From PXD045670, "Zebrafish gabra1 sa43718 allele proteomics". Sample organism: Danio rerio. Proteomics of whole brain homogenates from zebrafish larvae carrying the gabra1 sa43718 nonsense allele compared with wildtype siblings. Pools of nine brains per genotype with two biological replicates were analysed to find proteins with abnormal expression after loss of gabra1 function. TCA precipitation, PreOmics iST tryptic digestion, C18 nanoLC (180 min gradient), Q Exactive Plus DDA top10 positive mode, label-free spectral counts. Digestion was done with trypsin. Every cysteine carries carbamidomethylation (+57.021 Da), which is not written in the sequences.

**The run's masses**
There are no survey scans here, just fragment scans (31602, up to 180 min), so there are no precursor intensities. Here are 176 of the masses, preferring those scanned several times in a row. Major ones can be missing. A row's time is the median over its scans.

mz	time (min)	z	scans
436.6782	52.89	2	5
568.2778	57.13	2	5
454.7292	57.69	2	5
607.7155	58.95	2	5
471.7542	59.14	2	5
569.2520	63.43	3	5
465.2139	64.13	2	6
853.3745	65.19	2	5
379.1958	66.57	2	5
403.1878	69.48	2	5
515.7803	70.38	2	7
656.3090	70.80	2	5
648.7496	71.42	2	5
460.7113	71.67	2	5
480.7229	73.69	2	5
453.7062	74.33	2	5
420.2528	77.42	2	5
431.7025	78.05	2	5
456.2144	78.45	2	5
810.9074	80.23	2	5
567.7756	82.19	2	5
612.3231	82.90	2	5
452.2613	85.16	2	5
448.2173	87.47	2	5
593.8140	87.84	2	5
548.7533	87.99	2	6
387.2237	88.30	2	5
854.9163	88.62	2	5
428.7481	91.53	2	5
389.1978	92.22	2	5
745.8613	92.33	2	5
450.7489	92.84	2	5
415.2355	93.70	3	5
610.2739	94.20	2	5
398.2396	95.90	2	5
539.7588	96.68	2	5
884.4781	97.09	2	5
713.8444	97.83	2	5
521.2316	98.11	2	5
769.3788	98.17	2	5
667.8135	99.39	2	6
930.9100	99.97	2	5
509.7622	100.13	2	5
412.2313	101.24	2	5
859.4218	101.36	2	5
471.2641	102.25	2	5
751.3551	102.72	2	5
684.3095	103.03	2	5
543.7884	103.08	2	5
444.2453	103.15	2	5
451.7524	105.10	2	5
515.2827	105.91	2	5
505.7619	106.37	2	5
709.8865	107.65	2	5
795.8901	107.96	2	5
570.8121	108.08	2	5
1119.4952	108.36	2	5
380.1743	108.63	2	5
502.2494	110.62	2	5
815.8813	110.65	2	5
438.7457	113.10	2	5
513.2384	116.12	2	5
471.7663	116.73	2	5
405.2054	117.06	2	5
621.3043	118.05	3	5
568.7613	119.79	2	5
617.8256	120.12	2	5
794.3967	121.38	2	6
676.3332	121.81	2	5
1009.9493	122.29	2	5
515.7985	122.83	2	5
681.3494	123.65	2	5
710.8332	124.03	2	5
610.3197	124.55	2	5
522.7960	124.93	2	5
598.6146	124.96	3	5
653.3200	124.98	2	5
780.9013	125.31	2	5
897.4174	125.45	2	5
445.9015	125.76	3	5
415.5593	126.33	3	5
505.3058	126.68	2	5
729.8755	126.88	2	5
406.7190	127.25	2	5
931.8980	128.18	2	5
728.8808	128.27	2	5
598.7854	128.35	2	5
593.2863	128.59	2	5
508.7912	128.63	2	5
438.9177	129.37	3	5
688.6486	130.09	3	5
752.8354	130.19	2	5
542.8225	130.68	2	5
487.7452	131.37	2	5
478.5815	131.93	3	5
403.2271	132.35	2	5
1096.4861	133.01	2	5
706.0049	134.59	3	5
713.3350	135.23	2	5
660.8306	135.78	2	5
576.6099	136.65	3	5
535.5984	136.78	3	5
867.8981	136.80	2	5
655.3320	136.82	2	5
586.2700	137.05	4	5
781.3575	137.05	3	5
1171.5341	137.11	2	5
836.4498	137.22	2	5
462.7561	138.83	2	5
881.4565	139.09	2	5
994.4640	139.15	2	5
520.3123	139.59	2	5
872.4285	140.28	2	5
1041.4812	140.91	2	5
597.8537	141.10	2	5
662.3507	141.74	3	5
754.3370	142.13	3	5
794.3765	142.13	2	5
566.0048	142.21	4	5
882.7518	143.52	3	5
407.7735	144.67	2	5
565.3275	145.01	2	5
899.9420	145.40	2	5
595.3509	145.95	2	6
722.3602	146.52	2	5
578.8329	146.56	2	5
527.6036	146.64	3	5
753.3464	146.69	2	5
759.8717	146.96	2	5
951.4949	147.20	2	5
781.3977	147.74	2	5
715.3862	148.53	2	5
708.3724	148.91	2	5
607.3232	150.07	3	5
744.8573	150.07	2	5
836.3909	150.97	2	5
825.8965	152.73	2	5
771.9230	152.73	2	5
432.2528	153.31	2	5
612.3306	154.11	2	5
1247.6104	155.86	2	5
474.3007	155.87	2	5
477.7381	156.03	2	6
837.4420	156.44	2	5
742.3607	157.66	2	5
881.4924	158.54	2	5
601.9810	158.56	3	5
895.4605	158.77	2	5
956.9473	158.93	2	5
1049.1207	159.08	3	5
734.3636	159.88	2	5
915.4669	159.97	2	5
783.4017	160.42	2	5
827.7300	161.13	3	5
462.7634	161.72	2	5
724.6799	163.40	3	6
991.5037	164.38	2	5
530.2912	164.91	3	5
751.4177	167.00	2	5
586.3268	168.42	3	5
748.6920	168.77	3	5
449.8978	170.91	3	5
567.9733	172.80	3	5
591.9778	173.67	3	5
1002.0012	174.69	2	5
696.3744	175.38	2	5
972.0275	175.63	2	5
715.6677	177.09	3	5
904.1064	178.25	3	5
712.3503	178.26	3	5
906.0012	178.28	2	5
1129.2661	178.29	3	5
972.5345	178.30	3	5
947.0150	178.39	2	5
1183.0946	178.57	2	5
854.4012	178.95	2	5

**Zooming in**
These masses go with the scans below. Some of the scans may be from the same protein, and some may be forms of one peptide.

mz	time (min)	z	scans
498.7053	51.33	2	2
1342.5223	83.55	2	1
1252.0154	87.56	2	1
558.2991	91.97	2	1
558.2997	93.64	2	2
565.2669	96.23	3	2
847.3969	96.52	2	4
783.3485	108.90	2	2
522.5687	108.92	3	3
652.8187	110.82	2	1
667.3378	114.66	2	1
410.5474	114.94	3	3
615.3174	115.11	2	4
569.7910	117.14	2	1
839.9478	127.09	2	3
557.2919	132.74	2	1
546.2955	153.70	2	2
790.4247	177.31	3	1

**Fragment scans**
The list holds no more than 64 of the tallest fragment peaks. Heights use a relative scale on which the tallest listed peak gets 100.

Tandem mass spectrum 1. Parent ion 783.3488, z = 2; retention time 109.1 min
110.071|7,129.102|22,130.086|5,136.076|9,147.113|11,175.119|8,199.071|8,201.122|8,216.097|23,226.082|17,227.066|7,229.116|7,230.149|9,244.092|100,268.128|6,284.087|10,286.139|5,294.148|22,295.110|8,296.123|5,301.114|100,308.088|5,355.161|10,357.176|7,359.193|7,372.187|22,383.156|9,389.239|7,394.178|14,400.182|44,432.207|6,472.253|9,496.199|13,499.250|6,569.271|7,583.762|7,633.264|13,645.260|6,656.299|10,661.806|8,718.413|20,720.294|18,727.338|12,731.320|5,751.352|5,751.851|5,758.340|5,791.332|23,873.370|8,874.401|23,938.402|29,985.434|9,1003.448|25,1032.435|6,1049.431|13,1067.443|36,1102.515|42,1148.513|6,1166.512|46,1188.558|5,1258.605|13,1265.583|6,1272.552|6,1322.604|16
ID: NEGVVEFASHSDM[Oxidation]K (0.99)
Protein: Serine/arginine-rich splicing factor 5 (srsf5a, Q6TGT9)
Labelled peaks: 110.071 Imm-H | 129.102 y1-18 | 130.086 y1-17 | 147.113 y1 | 201.122 internal VE-28 | 216.097 a2 | 226.082 b2-18 | 227.066 b2-17 | 229.116 internal VE | 230.149 y2-64 | 244.092 b2 | 268.128 internal EGV-18 | 284.087 b3-17 | 286.139 internal EGV | 294.148 y2 | 301.114 b3 | 372.187 a4 | 383.156 b4-17 | 400.182 b4 | 432.207 y4-64 | 499.250 b5 | 583.762 y10^2+ | 633.264 y5 | 656.299 y6-64 | 661.806 y12^2+ | 720.294 y6 | 727.338 y7-64 | 751.352 p-64^2+ | 751.851 p-64^2+ 13C | 758.340 b7-17 | 791.332 y7 | 874.401 y8-64 | 938.402 y8 | 1003.448 y9-64 | 1049.431 y9-18 | 1067.443 y9 | 1102.515 y10-64 | 1166.512 y10 | 1258.605 y12-64 | 1265.583 y11 | 1272.552 b12 | 1322.604 y12

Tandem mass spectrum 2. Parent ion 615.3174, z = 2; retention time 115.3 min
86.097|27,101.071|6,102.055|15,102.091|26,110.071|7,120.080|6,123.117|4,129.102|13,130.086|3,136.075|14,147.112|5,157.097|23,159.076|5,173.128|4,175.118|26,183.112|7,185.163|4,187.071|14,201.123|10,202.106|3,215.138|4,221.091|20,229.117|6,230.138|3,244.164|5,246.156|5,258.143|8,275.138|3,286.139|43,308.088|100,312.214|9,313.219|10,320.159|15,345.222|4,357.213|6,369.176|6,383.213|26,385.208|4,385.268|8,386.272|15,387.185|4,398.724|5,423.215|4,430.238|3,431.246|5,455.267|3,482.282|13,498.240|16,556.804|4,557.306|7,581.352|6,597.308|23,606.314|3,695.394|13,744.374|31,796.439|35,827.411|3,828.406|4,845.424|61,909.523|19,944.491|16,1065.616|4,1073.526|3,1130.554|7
ID: VGEVTFVDAHR (0.99)
Protein: Serine/arginine-rich splicing factor 5 (srsf5a, Q6TGT9)
Labelled peaks: 102.055 Imm-E | 110.071 Imm-H | 120.080 Imm-F | 129.102 a2 | 157.097 b2 | 159.076 internal GE-28 | 173.128 internal VT-28 | 175.118 y1 | 183.112 internal VT-18 | 187.071 internal GE | 201.123 internal VT | 229.117 internal EV | 258.143 a3 | 286.139 b3 | 357.213 a4 | 383.213 y3 | 385.208 b4 | 387.185 internal GEVT | 423.215 y7^2+ | 498.240 y4 | 597.308 y5 | 606.314 p-18^2+ | 744.374 y6 | 827.411 y7-18 | 845.424 y7 | 944.491 y8 | 1073.526 y9 | 1130.554 y10

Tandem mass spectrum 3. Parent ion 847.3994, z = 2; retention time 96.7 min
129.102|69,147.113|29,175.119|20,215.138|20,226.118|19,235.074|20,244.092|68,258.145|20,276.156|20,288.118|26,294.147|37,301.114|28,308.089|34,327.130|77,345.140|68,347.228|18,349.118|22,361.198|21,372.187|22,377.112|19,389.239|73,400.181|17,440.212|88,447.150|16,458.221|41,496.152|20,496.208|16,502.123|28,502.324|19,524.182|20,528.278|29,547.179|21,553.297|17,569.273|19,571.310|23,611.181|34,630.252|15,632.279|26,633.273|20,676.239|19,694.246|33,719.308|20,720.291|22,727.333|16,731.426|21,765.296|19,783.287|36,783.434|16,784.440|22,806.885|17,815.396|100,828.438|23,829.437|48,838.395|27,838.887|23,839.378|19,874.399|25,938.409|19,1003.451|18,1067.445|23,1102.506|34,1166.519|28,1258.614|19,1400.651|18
Against scan 1, the neutral mass is about 128.10 Da heavier. Recurring here: that scan's y1, y2, y5, y6, y8, y9 and y10. Moved by the same mass: scan 1's b2 to 372.187 (b3 here), b4 to 528.278 (b5 here), b12 to 1400.651 (b13 here).
ID: KNEGVVEFASHSDM[Oxidation]K (0.99)
Protein: Serine/arginine-rich splicing factor 5 (srsf5a, Q6TGT9)
Labelled peaks: 129.102 y1-18 | 147.113 y1 | 226.118 b2-17 | 294.147 y2 | 372.187 b3 | 496.208 y4 | 528.278 b5 | 633.273 y5 | 720.291 y6 | 727.333 y7-64 | 815.396 p-64^2+ | 838.395 p-18^2+ | 838.887 p-17^2+ | 938.409 y8 | 1003.451 y9-64 | 1067.445 y9 | 1166.519 y10 | 1258.614 y12-64 | 1400.651 b13

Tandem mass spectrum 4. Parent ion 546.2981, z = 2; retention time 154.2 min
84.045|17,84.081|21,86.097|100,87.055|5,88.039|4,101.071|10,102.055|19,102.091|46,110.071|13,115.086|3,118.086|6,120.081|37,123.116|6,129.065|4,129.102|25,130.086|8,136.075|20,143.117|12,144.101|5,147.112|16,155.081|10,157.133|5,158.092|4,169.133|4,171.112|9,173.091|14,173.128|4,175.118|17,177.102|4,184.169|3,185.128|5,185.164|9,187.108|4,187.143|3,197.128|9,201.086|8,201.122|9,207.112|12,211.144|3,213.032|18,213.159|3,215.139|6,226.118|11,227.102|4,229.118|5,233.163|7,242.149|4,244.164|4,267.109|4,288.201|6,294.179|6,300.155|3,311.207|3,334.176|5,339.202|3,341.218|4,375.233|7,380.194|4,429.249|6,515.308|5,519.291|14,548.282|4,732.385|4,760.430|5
ID: SFPGALPQFK (0.99)
Protein: Myelin protein zero-like 1 like (mpzl1l, E7F7T2)
Labelled peaks: 84.045 Imm-Q-17 | 84.081 Imm-K-17 | 86.097 Imm-L/I | 101.071 Imm-Q | 120.081 Imm-F | 129.102 y1-18 | 130.086 y1-17 | 147.112 y1 | 207.112 a2 | 226.118 internal PGA | 242.149 internal GAL | 294.179 y2 | 339.202 internal LPQ | 429.249 y8^2+ | 519.291 y4 | 760.430 y7

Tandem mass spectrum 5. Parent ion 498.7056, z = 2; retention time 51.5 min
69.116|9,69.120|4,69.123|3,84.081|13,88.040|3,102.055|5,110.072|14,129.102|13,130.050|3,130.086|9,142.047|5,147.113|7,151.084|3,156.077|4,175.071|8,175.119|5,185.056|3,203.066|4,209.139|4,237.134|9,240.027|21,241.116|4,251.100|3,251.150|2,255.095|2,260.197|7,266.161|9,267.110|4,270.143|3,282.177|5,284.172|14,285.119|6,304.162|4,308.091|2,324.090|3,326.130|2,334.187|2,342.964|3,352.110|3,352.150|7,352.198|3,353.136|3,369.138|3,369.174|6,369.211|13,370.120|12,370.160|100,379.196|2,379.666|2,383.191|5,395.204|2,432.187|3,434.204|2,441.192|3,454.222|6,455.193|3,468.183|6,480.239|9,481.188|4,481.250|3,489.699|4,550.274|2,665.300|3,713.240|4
ID: DSEDHEHK (0.99)
Protein: Protein starmaker (stm, A2VD23)
Labelled peaks: 84.081 Imm-K-17 | 88.040 a1 | 102.055 Imm-E | 110.072 Imm-H | 129.102 y1-18 | 130.086 y1-17 | 147.113 y1 | 175.071 a2 | 185.056 b2-18 | 203.066 b2 | 266.161 y2-18 | 284.172 y2 | 395.204 y3-18 | 432.187 y7-18^2+ | 441.192 y7^2+ | 489.699 p-18^2+ | 550.274 y4 | 665.300 y5 | 713.240 b6

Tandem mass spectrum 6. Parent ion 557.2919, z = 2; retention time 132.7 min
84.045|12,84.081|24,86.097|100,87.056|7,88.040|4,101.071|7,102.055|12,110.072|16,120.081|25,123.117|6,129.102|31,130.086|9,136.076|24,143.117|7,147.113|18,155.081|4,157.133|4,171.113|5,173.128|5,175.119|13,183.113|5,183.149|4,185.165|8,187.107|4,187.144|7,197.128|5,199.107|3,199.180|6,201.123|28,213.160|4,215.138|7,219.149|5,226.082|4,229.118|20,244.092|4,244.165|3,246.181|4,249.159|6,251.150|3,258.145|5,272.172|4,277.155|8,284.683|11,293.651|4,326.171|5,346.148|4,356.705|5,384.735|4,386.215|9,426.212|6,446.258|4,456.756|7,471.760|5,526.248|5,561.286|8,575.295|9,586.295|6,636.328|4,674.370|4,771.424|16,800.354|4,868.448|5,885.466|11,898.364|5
ID: VENPLDEAVK (0.99)
Protein: N-alpha-acetyltransferase 15, NatA auxiliary subunit b (naa15b, A0A0R4I9S5)
Labelled peaks: 84.045 Imm-E-18 | 84.081 Imm-K-17 | 86.097 Imm-L/I | 87.056 Imm-N | 88.040 Imm-D | 102.055 Imm-E | 129.102 y1-18 | 130.086 y1-17 | 147.113 y1 | 201.123 a2 | 229.118 b2 | 246.181 y2 | 326.171 internal PLD | 386.215 y7^2+ | 446.258 y4 | 526.248 internal PLDEA | 561.286 y5 | 674.370 y6 | 771.424 y7 | 868.448 y8-17 | 885.466 y8

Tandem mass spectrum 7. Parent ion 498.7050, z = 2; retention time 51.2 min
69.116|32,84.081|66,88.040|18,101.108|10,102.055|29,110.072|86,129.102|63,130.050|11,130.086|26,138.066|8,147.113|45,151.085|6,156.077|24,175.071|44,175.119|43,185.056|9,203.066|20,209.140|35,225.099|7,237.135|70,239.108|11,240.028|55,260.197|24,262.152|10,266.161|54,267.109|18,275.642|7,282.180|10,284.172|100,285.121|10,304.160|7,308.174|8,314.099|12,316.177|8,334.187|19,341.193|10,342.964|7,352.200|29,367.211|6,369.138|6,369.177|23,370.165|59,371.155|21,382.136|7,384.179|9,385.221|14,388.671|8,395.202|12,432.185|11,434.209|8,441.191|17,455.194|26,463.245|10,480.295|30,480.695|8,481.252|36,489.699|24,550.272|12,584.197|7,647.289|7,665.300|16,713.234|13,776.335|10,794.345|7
Same precursor as scan 5 and at about the same time. Shared peaks include that scan's b2, b6, y1, y2, y4, y5 and y7^2+.
ID: DSEDHEHK (0.99)
Protein: Protein starmaker (stm, A2VD23)
Labelled peaks: 84.081 Imm-K-17 | 88.040 a1 | 101.108 Imm-K | 102.055 Imm-E | 110.072 Imm-H | 129.102 y1-18 | 130.086 y1-17 | 147.113 y1 | 175.071 a2 | 185.056 b2-18 | 203.066 b2 | 266.161 y2-18 | 275.642 y4^2+ | 284.172 y2 | 314.099 b3-18 | 382.136 internal EDH | 388.671 y6-18^2+ | 395.202 y3-18 | 432.185 y7-18^2+ | 441.191 y7^2+ | 489.699 p-18^2+ | 550.272 y4 | 584.197 b5 | 647.289 y5-18 | 665.300 y5 | 713.234 b6 | 776.335 y6-18 | 794.345 y6

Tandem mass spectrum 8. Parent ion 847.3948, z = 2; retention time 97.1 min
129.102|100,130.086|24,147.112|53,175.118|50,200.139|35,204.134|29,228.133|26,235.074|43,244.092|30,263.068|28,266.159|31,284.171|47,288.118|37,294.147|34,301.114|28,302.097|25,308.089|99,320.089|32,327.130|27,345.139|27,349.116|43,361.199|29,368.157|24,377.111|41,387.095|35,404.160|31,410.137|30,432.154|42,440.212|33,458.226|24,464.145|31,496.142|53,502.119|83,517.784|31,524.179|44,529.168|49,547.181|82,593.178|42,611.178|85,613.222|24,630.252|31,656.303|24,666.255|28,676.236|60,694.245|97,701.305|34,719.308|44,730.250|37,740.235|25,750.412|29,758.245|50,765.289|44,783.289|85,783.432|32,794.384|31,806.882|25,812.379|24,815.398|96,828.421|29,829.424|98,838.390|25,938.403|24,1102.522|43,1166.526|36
Same precursor as scan 3 and at about the same time. Recurring here: that scan's y1, y2, y8 and y10.
ID: KNEGVVEFASHSDM[Oxidation]K (0.65) / ILNRTGCCPVCTDK (0.05)
Protein: Serine/arginine-rich splicing factor 5 (srsf5a, Q6TGT9), if the peptide is right
Labelled peaks (best match): 129.102 y1-18 | 130.086 y1-17 | 147.112 y1 | 294.147 y2 | 656.303 y6-64 | 815.398 p-64^2+ | 838.390 p-18^2+ | 938.403 y8 | 1102.522 y10-64 | 1166.526 y10

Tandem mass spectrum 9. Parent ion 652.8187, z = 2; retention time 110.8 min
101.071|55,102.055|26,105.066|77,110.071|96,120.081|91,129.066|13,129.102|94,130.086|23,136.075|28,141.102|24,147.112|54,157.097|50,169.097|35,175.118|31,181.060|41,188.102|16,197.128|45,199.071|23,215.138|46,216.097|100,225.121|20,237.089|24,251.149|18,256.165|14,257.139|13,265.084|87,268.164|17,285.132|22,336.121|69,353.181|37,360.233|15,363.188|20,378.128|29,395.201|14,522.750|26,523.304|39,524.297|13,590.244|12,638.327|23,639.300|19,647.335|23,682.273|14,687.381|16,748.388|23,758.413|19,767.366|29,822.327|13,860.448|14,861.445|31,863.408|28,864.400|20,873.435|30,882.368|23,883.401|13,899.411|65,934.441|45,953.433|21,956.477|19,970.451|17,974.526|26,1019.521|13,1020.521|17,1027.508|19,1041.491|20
ID: ELQADTGNLTDK (0.99)
Protein: N-alpha-acetyltransferase 15, NatA auxiliary subunit b (naa15b, A0A0R4I9S5)
Labelled peaks: 101.071 Imm-Q | 102.055 a1 | 129.102 y1-18 | 130.086 y1-17 | 147.112 y1 | 215.138 a2 | 225.121 b2-18 | 353.181 b3-18 | 363.188 y3 | 522.750 y10-18^2+ | 647.335 y6 | 748.388 y7 | 863.408 y8 | 934.441 y9

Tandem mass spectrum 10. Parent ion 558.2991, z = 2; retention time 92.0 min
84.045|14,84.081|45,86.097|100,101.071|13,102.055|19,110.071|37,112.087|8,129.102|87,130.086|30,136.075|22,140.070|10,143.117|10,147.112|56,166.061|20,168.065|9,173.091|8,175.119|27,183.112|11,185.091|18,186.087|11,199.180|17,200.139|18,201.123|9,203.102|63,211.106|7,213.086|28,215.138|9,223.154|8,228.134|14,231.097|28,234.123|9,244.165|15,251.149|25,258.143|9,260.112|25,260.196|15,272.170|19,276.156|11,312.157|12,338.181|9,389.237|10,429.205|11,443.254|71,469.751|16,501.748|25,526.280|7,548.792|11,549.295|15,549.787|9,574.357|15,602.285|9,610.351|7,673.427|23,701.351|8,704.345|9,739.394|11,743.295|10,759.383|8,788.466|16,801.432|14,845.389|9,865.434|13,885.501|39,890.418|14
ID: TEPDVGKLEK (0.99)
Protein: NADH dehydrogenase [ubiquinone] 1 alpha subcomplex subunit 5 (ndufa5, Q5BJA2)
Labelled peaks: 84.045 Imm-E-18 | 84.081 Imm-K-17 | 86.097 Imm-L/I | 102.055 Imm-E | 129.102 y1-18 | 130.086 y1-17 | 147.112 y1 | 203.102 a2 | 213.086 b2-18 | 231.097 b2 | 258.143 y2-18 | 276.156 y2 | 312.157 internal PDV | 389.237 y3 | 443.254 y8^2+ | 549.295 p-18^2+ | 549.787 p-17^2+ | 574.357 y5 | 610.351 internal PDVGKL | 673.427 y6 | 885.501 y8

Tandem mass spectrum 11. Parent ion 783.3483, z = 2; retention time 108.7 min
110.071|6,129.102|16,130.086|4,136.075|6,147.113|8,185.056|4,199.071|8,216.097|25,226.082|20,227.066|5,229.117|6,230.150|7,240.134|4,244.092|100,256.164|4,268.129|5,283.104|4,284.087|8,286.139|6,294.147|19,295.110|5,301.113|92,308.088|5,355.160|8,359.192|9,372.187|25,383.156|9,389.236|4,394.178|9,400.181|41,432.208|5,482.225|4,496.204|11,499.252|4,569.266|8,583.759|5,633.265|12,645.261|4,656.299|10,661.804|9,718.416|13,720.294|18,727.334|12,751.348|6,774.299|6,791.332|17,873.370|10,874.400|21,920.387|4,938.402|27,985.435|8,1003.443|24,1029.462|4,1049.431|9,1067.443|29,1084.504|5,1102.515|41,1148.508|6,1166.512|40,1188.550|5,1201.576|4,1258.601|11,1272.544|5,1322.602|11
The same precursor as scan 1 and at about the same time. Shared peaks include that scan's y6, y7, y8, y9, y10, y10^2+, y12 and y12^2+.
ID: NEGVVEFASHSDM[Oxidation]K (0.99)
Protein: Serine/arginine-rich splicing factor 5 (srsf5a, Q6TGT9)
Labelled peaks: 110.071 Imm-H | 129.102 y1-18 | 130.086 y1-17 | 147.113 y1 | 216.097 a2 | 226.082 b2-18 | 227.066 b2-17 | 229.117 internal VE | 230.150 y2-64 | 244.092 b2 | 256.164 internal GVV | 268.129 internal EGV-18 | 283.104 b3-18 | 284.087 b3-17 | 286.139 internal EGV | 294.147 y2 | 301.113 b3 | 372.187 a4 | 383.156 b4-17 | 400.181 b4 | 432.208 y4-64 | 482.225 b5-17 | 496.204 y4 | 499.252 b5 | 569.266 y5-64 | 583.759 y10^2+ | 633.265 y5 | 656.299 y6-64 | 661.804 y12^2+ | 720.294 y6 | 727.334 y7-64 | 751.348 p-64^2+ | 774.299 y7-17 | 791.332 y7 | 874.400 y8-64 | 920.387 y8-18 | 938.402 y8 | 1003.443 y9-64 | 1049.431 y9-18 | 1067.443 y9 | 1102.515 y10-64 | 1148.508 y10-18 | 1166.512 y10 | 1201.576 y11-64 | 1258.601 y12-64 | 1272.544 b12 | 1322.602 y12

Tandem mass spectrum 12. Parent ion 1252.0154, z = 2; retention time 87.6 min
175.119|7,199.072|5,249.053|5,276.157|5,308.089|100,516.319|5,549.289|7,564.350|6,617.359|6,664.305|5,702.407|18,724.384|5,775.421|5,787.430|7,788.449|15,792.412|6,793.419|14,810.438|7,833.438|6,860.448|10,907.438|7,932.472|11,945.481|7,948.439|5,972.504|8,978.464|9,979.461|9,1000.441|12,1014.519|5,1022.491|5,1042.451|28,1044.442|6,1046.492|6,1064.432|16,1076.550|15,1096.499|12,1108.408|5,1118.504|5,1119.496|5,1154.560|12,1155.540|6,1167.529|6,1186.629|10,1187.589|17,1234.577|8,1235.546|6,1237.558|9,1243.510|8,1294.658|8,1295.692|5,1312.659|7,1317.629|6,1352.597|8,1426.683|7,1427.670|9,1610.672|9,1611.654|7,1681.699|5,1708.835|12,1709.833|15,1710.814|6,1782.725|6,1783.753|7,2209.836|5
ID: SNSESSETAEEDTNDDKDSSVEK (0.90)
Protein: Protein starmaker (stm, A2VD23)
Labelled peaks: 276.157 y2 | 549.289 y5 | 792.412 y7 | 907.438 y8 | 1118.504 y10-18 | 1119.496 y10-17 | 1237.558 y11 | 1243.510 p-17^2+ | 1352.597 y12 | 1610.672 y14 | 1681.699 y15 | 2209.836 b21-18

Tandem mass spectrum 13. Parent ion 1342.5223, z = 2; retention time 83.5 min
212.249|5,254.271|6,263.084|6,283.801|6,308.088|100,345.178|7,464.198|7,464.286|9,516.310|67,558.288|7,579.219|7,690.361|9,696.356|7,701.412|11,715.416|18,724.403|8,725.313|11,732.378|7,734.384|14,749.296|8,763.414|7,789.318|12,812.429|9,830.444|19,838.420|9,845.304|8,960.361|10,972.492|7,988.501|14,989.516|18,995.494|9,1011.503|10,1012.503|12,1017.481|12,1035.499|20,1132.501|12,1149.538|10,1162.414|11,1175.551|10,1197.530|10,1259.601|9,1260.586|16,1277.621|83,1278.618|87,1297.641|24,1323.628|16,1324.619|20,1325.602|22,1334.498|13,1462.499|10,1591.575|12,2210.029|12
ID: DKTDSSDSASVEANDSDDEHDDDSK (0.90)
Protein: Protein starmaker (stm, A2VD23)
Labelled peaks: 345.178 b3 | 464.198 y4 | 579.219 y5 | 749.296 b7 | 960.361 y8 | 1162.414 y10 | 1462.499 y13 | 1591.575 y14

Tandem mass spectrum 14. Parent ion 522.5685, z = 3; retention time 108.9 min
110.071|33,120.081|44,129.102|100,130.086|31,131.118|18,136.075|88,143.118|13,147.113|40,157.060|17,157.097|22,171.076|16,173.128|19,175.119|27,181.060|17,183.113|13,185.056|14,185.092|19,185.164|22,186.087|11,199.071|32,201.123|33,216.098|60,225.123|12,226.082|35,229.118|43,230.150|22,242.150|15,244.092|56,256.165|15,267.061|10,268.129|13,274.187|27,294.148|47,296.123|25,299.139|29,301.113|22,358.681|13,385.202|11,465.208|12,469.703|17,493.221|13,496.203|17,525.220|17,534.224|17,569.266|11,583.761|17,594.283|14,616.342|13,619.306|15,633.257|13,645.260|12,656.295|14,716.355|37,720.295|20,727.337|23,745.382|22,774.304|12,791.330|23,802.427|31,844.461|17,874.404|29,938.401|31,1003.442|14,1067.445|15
The same neutral mass as scan 1, in a different charge state and at about the same time. Recurring here: scan 1's y1, y2, y5, y6, y7, y8, y9 and y10^2+.
ID: NEGVVEFASHSDM[Oxidation]K (0.99)
Protein: Serine/arginine-rich splicing factor 5 (srsf5a, Q6TGT9)
Labelled peaks: 110.071 Imm-H | 120.081 Imm-F | 129.102 y1-18 | 130.086 y1-17 | 147.113 y1 | 216.098 a2 | 226.082 b2-18 | 230.150 y2-64 | 244.092 b2 | 256.165 internal GVV | 294.148 y2 | 301.113 b3 | 469.703 y8^2+ | 496.203 y4 | 525.220 y9-18^2+ | 534.224 y9^2+ | 569.266 y5-64 | 583.761 y10^2+ | 633.257 y5 | 656.295 y6-64 | 720.295 y6 | 727.337 y7-64 | 774.304 y7-17 | 791.330 y7 | 874.404 y8-64 | 938.401 y8 | 1003.442 y9-64 | 1067.445 y9

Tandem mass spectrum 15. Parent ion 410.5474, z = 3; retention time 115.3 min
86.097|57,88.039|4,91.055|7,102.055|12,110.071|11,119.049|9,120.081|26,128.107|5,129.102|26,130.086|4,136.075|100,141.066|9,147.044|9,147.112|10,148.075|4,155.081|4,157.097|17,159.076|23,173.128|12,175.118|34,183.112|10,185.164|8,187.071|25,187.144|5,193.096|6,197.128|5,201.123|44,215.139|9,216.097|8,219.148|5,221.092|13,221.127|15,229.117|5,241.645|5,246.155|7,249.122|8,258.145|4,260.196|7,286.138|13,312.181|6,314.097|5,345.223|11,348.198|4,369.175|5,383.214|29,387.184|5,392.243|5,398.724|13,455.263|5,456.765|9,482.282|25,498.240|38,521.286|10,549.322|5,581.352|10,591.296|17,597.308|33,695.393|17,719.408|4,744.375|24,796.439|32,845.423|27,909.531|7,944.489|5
The same neutral mass as scan 2, in a different charge state and at about the same time. Recurring here: scan 2's b3, y1, y3, y4, y5, y6, y7 and y8.
ID: VGEVTFVDAHR (0.99)
Protein: Serine/arginine-rich splicing factor 5 (srsf5a, Q6TGT9)
Labelled peaks: 88.039 Imm-D | 102.055 Imm-E | 110.071 Imm-H | 120.081 Imm-F | 129.102 a2 | 157.097 b2 | 175.118 y1 | 258.145 a3 | 286.138 b3 | 383.214 y3 | 387.184 internal GEVT | 498.240 y4 | 597.308 y5 | 744.375 y6 | 845.423 y7 | 944.489 y8
Apparently also in the isolation window: YGVITNVHVAR (3+, m/z 410.23): 221.092 b2 | 246.155 y2 | 345.223 y3 | 482.282 y4 | 581.352 y5 | 695.393 y6 | 796.439 y7

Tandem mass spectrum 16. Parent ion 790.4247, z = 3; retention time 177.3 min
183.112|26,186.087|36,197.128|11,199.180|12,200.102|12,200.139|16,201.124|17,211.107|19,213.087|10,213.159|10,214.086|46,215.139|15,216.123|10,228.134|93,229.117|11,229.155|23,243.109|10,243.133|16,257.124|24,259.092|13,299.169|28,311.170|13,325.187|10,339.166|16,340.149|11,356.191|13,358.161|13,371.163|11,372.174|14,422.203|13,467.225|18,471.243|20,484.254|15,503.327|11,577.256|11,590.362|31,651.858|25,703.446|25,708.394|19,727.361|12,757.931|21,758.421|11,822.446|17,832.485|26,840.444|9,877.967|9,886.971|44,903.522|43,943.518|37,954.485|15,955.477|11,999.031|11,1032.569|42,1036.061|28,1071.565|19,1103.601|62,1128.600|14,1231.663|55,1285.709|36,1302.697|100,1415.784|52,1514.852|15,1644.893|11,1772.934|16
ID: INAGQIEEVIAQAEAELSLSRK (0.99)
Protein: NADH dehydrogenase [ubiquinone] 1 alpha subcomplex subunit 5 (ndufa5, Q5BJA2)
Labelled peaks: 183.112 internal LS-18 | 186.087 internal NA | 200.102 internal AQ | 200.139 a2 | 201.124 internal LS | 211.107 b2-17 | 213.159 internal VI | 215.139 internal IE-28 | 228.134 b2 | 229.117 internal EV | 243.109 internal NAG | 243.133 internal IE | 257.124 internal AGQ | 259.092 internal EE | 299.169 b3 | 339.166 b4-17 | 340.149 internal EEV-18 | 356.191 b4 | 358.161 internal EEV | 372.174 internal IEE | 467.225 b5-17 | 471.243 internal IEEV | 484.254 b5 | 503.327 y4 | 590.362 y5 | 651.858 y12^2+ | 703.446 y6 | 708.394 y13^2+ | 757.931 y14^2+ | 822.446 y15^2+ | 832.485 y7 | 877.967 y16-18^2+ | 886.971 y16^2+ | 903.522 y8 | 943.518 y17^2+ | 954.485 b9 | 999.031 y18-17^2+ | 1032.569 y9 | 1036.061 y19^2+ | 1071.565 y20^2+ | 1103.601 y10 | 1128.600 y21^2+ | 1231.663 y11 | 1302.697 y12 | 1415.784 y13 | 1514.852 y14 | 1772.934 y16

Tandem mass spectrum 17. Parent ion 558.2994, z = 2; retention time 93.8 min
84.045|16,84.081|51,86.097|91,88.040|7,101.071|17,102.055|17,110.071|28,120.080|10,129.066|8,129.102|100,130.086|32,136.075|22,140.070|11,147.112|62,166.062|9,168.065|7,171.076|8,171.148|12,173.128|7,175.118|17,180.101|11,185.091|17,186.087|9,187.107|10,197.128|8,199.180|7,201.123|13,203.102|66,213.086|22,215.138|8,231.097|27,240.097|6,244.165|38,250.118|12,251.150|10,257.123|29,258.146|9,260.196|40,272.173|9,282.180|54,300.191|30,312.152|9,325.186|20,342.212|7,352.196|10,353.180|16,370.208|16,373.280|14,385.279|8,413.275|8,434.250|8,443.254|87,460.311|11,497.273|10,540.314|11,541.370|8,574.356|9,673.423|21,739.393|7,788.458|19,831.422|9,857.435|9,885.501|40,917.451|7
The same precursor as scan 10, but 2 min later. Recurring here: scan 10's b2, y1, y5, y6, y8 and y8^2+.
ID: TEPDVGKLEK (0.99)
Protein: NADH dehydrogenase [ubiquinone] 1 alpha subcomplex subunit 5 (ndufa5, Q5BJA2)
Labelled peaks: 84.045 Imm-E-18 | 84.081 Imm-K-17 | 86.097 Imm-L/I | 88.040 Imm-D | 102.055 Imm-E | 129.102 y1-18 | 130.086 y1-17 | 147.112 y1 | 203.102 a2 | 213.086 b2-18 | 231.097 b2 | 258.146 y2-18 | 312.152 internal PDV | 434.250 y8-18^2+ | 443.254 y8^2+ | 497.273 internal PDVGK | 574.356 y5 | 673.423 y6 | 788.458 y7 | 885.501 y8

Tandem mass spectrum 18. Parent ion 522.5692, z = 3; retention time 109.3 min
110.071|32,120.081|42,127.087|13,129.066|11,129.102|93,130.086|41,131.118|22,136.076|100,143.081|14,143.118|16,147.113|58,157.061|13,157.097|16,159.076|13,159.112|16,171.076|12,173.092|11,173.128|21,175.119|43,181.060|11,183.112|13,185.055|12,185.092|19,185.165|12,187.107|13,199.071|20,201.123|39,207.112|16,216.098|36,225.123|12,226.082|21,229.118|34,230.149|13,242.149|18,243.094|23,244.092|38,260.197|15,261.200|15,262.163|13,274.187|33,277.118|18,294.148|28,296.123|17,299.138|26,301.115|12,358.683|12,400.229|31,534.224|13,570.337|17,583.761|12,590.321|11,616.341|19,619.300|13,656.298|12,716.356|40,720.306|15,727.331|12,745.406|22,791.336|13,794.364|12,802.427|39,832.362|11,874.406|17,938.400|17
The same precursor as scan 14 and at about the same time. Recurring here: that scan's b3, y1, y2, y6, y7, y8, y9^2+ and y10^2+.
ID: NEGVVEFASHSDM[Oxidation]K (0.99)
Protein: Serine/arginine-rich splicing factor 5 (srsf5a, Q6TGT9)
Labelled peaks: 110.071 Imm-H | 120.081 Imm-F | 129.102 y1-18 | 130.086 y1-17 | 147.113 y1 | 216.098 a2 | 226.082 b2-18 | 230.149 y2-64 | 244.092 b2 | 277.118 y2-17 | 294.148 y2 | 301.115 b3 | 534.224 y9^2+ | 583.761 y10^2+ | 656.298 y6-64 | 720.306 y6 | 727.331 y7-64 | 791.336 y7 | 874.406 y8-64 | 938.400 y8

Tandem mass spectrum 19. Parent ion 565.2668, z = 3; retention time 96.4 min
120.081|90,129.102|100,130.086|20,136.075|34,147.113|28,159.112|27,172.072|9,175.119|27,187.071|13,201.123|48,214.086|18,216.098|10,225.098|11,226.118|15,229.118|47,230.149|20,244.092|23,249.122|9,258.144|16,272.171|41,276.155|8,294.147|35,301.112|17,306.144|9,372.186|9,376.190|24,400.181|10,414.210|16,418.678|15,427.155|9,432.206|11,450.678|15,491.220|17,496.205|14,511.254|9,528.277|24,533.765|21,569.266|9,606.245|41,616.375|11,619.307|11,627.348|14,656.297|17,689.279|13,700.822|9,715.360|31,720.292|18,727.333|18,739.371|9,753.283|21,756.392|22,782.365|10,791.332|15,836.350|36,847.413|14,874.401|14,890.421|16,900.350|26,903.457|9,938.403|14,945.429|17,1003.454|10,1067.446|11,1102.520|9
Same neutral mass as scan 3, at another charge and at about the same time. Shared peaks include that scan's b3, b5, y1, y2, y4, y6, y8 and y9.
ID: KNEGVVEFASHSDM[Oxidation]K (0.99)
Protein: Serine/arginine-rich splicing factor 5 (srsf5a, Q6TGT9)
Labelled peaks: 120.081 Imm-F | 129.102 y1-18 | 130.086 y1-17 | 147.113 y1 | 226.118 b2-17 | 230.149 y2-64 | 294.147 y2 | 301.112 internal NEG | 306.144 internal FAS | 372.186 b3 | 400.181 internal NEGV | 427.155 internal SHSD | 432.206 y4-64 | 496.205 y4 | 511.254 b5-17 | 528.277 b5 | 569.266 y5-64 | 627.348 b6 | 656.297 y6-64 | 700.822 b13^2+ | 720.292 y6 | 727.333 y7-64 | 739.371 b7-17 | 756.392 b7 | 791.332 y7 | 874.401 y8-64 | 903.457 b8 | 938.403 y8 | 1067.446 y9 | 1102.520 y10-64

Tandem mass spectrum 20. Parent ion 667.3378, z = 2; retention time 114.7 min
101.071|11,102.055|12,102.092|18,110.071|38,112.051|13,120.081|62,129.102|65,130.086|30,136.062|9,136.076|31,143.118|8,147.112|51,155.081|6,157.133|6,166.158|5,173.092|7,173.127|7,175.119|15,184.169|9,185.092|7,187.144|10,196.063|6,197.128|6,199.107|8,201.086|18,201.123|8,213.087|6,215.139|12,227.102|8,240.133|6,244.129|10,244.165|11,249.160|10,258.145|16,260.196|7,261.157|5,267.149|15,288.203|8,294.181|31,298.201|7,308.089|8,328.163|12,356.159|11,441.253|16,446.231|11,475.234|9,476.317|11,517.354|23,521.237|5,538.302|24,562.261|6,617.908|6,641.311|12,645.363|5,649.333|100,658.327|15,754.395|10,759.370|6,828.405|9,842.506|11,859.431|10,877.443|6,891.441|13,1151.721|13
ID: EALEHLTTYEK (0.99)
Protein: N-alpha-acetyltransferase 15, NatA auxiliary subunit b (naa15b, A0A0R4I9S5)
Labelled peaks: 102.055 a1 | 110.071 Imm-H | 129.102 y1-18 | 130.086 y1-17 | 136.076 Imm-Y | 147.112 y1 | 173.092 a2 | 201.086 b2 | 258.145 y2-18 | 446.231 y7^2+ | 562.261 b5-18 | 641.311 y5 | 658.327 p-18^2+ | 754.395 y6 | 877.443 b8-18

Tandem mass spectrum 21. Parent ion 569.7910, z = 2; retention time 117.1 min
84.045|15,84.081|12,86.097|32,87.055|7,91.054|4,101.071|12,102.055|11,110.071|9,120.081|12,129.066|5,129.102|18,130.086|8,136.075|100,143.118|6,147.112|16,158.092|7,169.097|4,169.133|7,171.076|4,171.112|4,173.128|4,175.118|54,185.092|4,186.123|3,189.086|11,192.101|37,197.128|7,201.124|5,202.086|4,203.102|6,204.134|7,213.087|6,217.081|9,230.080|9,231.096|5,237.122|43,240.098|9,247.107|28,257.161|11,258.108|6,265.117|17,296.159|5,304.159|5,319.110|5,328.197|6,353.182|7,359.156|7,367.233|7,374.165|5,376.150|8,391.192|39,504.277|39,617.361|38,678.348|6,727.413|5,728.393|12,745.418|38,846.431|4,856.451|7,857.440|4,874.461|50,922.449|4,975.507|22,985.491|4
ID: YTEQLISER (0.99)
Protein: NADH dehydrogenase [ubiquinone] 1 alpha subcomplex subunit 5 (ndufa5, Q5BJA2)
Labelled peaks: 84.045 Imm-E-18 | 86.097 Imm-L/I | 101.071 Imm-Q | 102.055 Imm-E | 136.075 Imm-Y | 158.092 y1-17 | 173.128 internal IS-28 | 175.118 y1 | 189.086 internal SE-28 | 201.124 internal IS | 203.102 internal TE-28 | 213.087 internal TE-18 | 217.081 internal SE | 231.096 internal TE | 237.122 a2 | 240.098 internal EQ-18 | 247.107 b2-18 | 258.108 internal EQ | 265.117 b2 | 304.159 y2 | 359.156 internal TEQ | 374.165 y3-17 | 376.150 b3-18 | 391.192 y3 | 504.277 y4 | 617.361 y5 | 727.413 y6-18 | 728.393 y6-17 | 745.418 y6 | 856.451 y7-18 | 857.440 y7-17 | 874.461 y7 | 975.507 y8

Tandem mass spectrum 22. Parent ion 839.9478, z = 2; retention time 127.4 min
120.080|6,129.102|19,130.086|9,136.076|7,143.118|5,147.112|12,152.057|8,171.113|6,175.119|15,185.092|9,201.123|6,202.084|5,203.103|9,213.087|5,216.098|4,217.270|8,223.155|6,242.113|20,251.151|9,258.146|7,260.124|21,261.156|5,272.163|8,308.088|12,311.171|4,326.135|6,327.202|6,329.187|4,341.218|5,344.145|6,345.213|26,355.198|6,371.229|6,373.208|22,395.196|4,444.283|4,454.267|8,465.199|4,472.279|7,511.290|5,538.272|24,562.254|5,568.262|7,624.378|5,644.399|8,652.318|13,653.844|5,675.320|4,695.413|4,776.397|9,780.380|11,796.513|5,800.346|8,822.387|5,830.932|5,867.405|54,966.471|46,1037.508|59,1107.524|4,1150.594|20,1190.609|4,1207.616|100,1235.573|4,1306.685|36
ID: TTGLVGLAVSQNPHER (0.99)
Protein: NADH dehydrogenase [ubiquinone] 1 alpha subcomplex subunit 5 (ndufa5, Q5BJA2)
Labelled peaks: 143.118 internal GL-28 | 171.113 internal GL | 175.119 y1 | 185.092 b2-18 | 203.103 b2 | 216.098 internal SQ | 242.113 b3-18 | 258.146 internal AVS | 260.124 b3 | 327.202 internal GLVG | 341.218 internal VGLA | 345.213 a4 | 355.198 b4-18 | 371.229 internal TGLV | 373.208 b4 | 444.283 a5 | 454.267 b5-18 | 472.279 b5 | 511.290 b6-18 | 538.272 y4 | 624.378 b7-18 | 652.318 y5 | 653.844 y12^2+ | 695.413 b8-18 | 780.380 y6 | 830.932 p-18^2+ | 867.405 y7 | 966.471 y8 | 1037.508 y9 | 1150.594 y10 | 1207.616 y11 | 1306.685 y12

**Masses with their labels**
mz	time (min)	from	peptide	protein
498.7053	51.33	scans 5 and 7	DSEDHEHK	stm
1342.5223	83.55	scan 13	DKTDSSDSASVEANDSDDEHDDDSK	stm
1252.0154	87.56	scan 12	SNSESSETAEEDTNDDKDSSVEK	stm
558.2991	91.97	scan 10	TEPDVGKLEK	ndufa5
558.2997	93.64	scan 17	TEPDVGKLEK	ndufa5
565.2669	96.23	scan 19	KNEGVVEFASHSDM[Oxidation]K	srsf5a
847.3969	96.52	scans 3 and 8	KNEGVVEFASHSDM[Oxidation]K	srsf5a
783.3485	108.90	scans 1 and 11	NEGVVEFASHSDM[Oxidation]K	srsf5a
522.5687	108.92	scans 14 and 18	NEGVVEFASHSDM[Oxidation]K	srsf5a
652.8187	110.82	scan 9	ELQADTGNLTDK	naa15b
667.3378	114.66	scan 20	EALEHLTTYEK	naa15b
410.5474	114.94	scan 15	VGEVTFVDAHR	srsf5a
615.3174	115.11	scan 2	VGEVTFVDAHR	srsf5a
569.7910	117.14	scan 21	YTEQLISER	ndufa5
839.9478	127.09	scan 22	TTGLVGLAVSQNPHER	ndufa5
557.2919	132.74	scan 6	VENPLDEAVK	naa15b
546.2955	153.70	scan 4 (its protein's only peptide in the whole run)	SFPGALPQFK	mpzl1l (rests on one peptide)
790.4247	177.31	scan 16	INAGQIEEVIAQAEAELSLSRK	ndufa5

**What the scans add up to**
- Scans 1, 2, 3, 11, 14, 15, 18 and 19: 3 peptides of Serine/arginine-rich splicing factor 5 (srsf5a, Q6TGT9). These scans cover residues 136-146 and 149-163 of its 259 residues. Scan 8 may belong here too.
- Scans 5, 7, 12 and 13: 3 peptides of Protein starmaker (stm, A2VD23). These scans cover residues 347-354 and 494-541 of its 613 residues.
- Scans 6, 9 and 20: 3 peptides of N-alpha-acetyltransferase 15, NatA auxiliary subunit b (naa15b, A0A0R4I9S5). These scans cover residues 208-218, 579-590 and 650-659 of its 865 residues.
- Scans 10, 16, 17, 21 and 22: 4 peptides of NADH dehydrogenase [ubiquinone] 1 alpha subcomplex subunit 5 (ndufa5, Q5BJA2). These scans cover residues 8-23, 47-55, 61-70 and 72-93 of its 116 residues.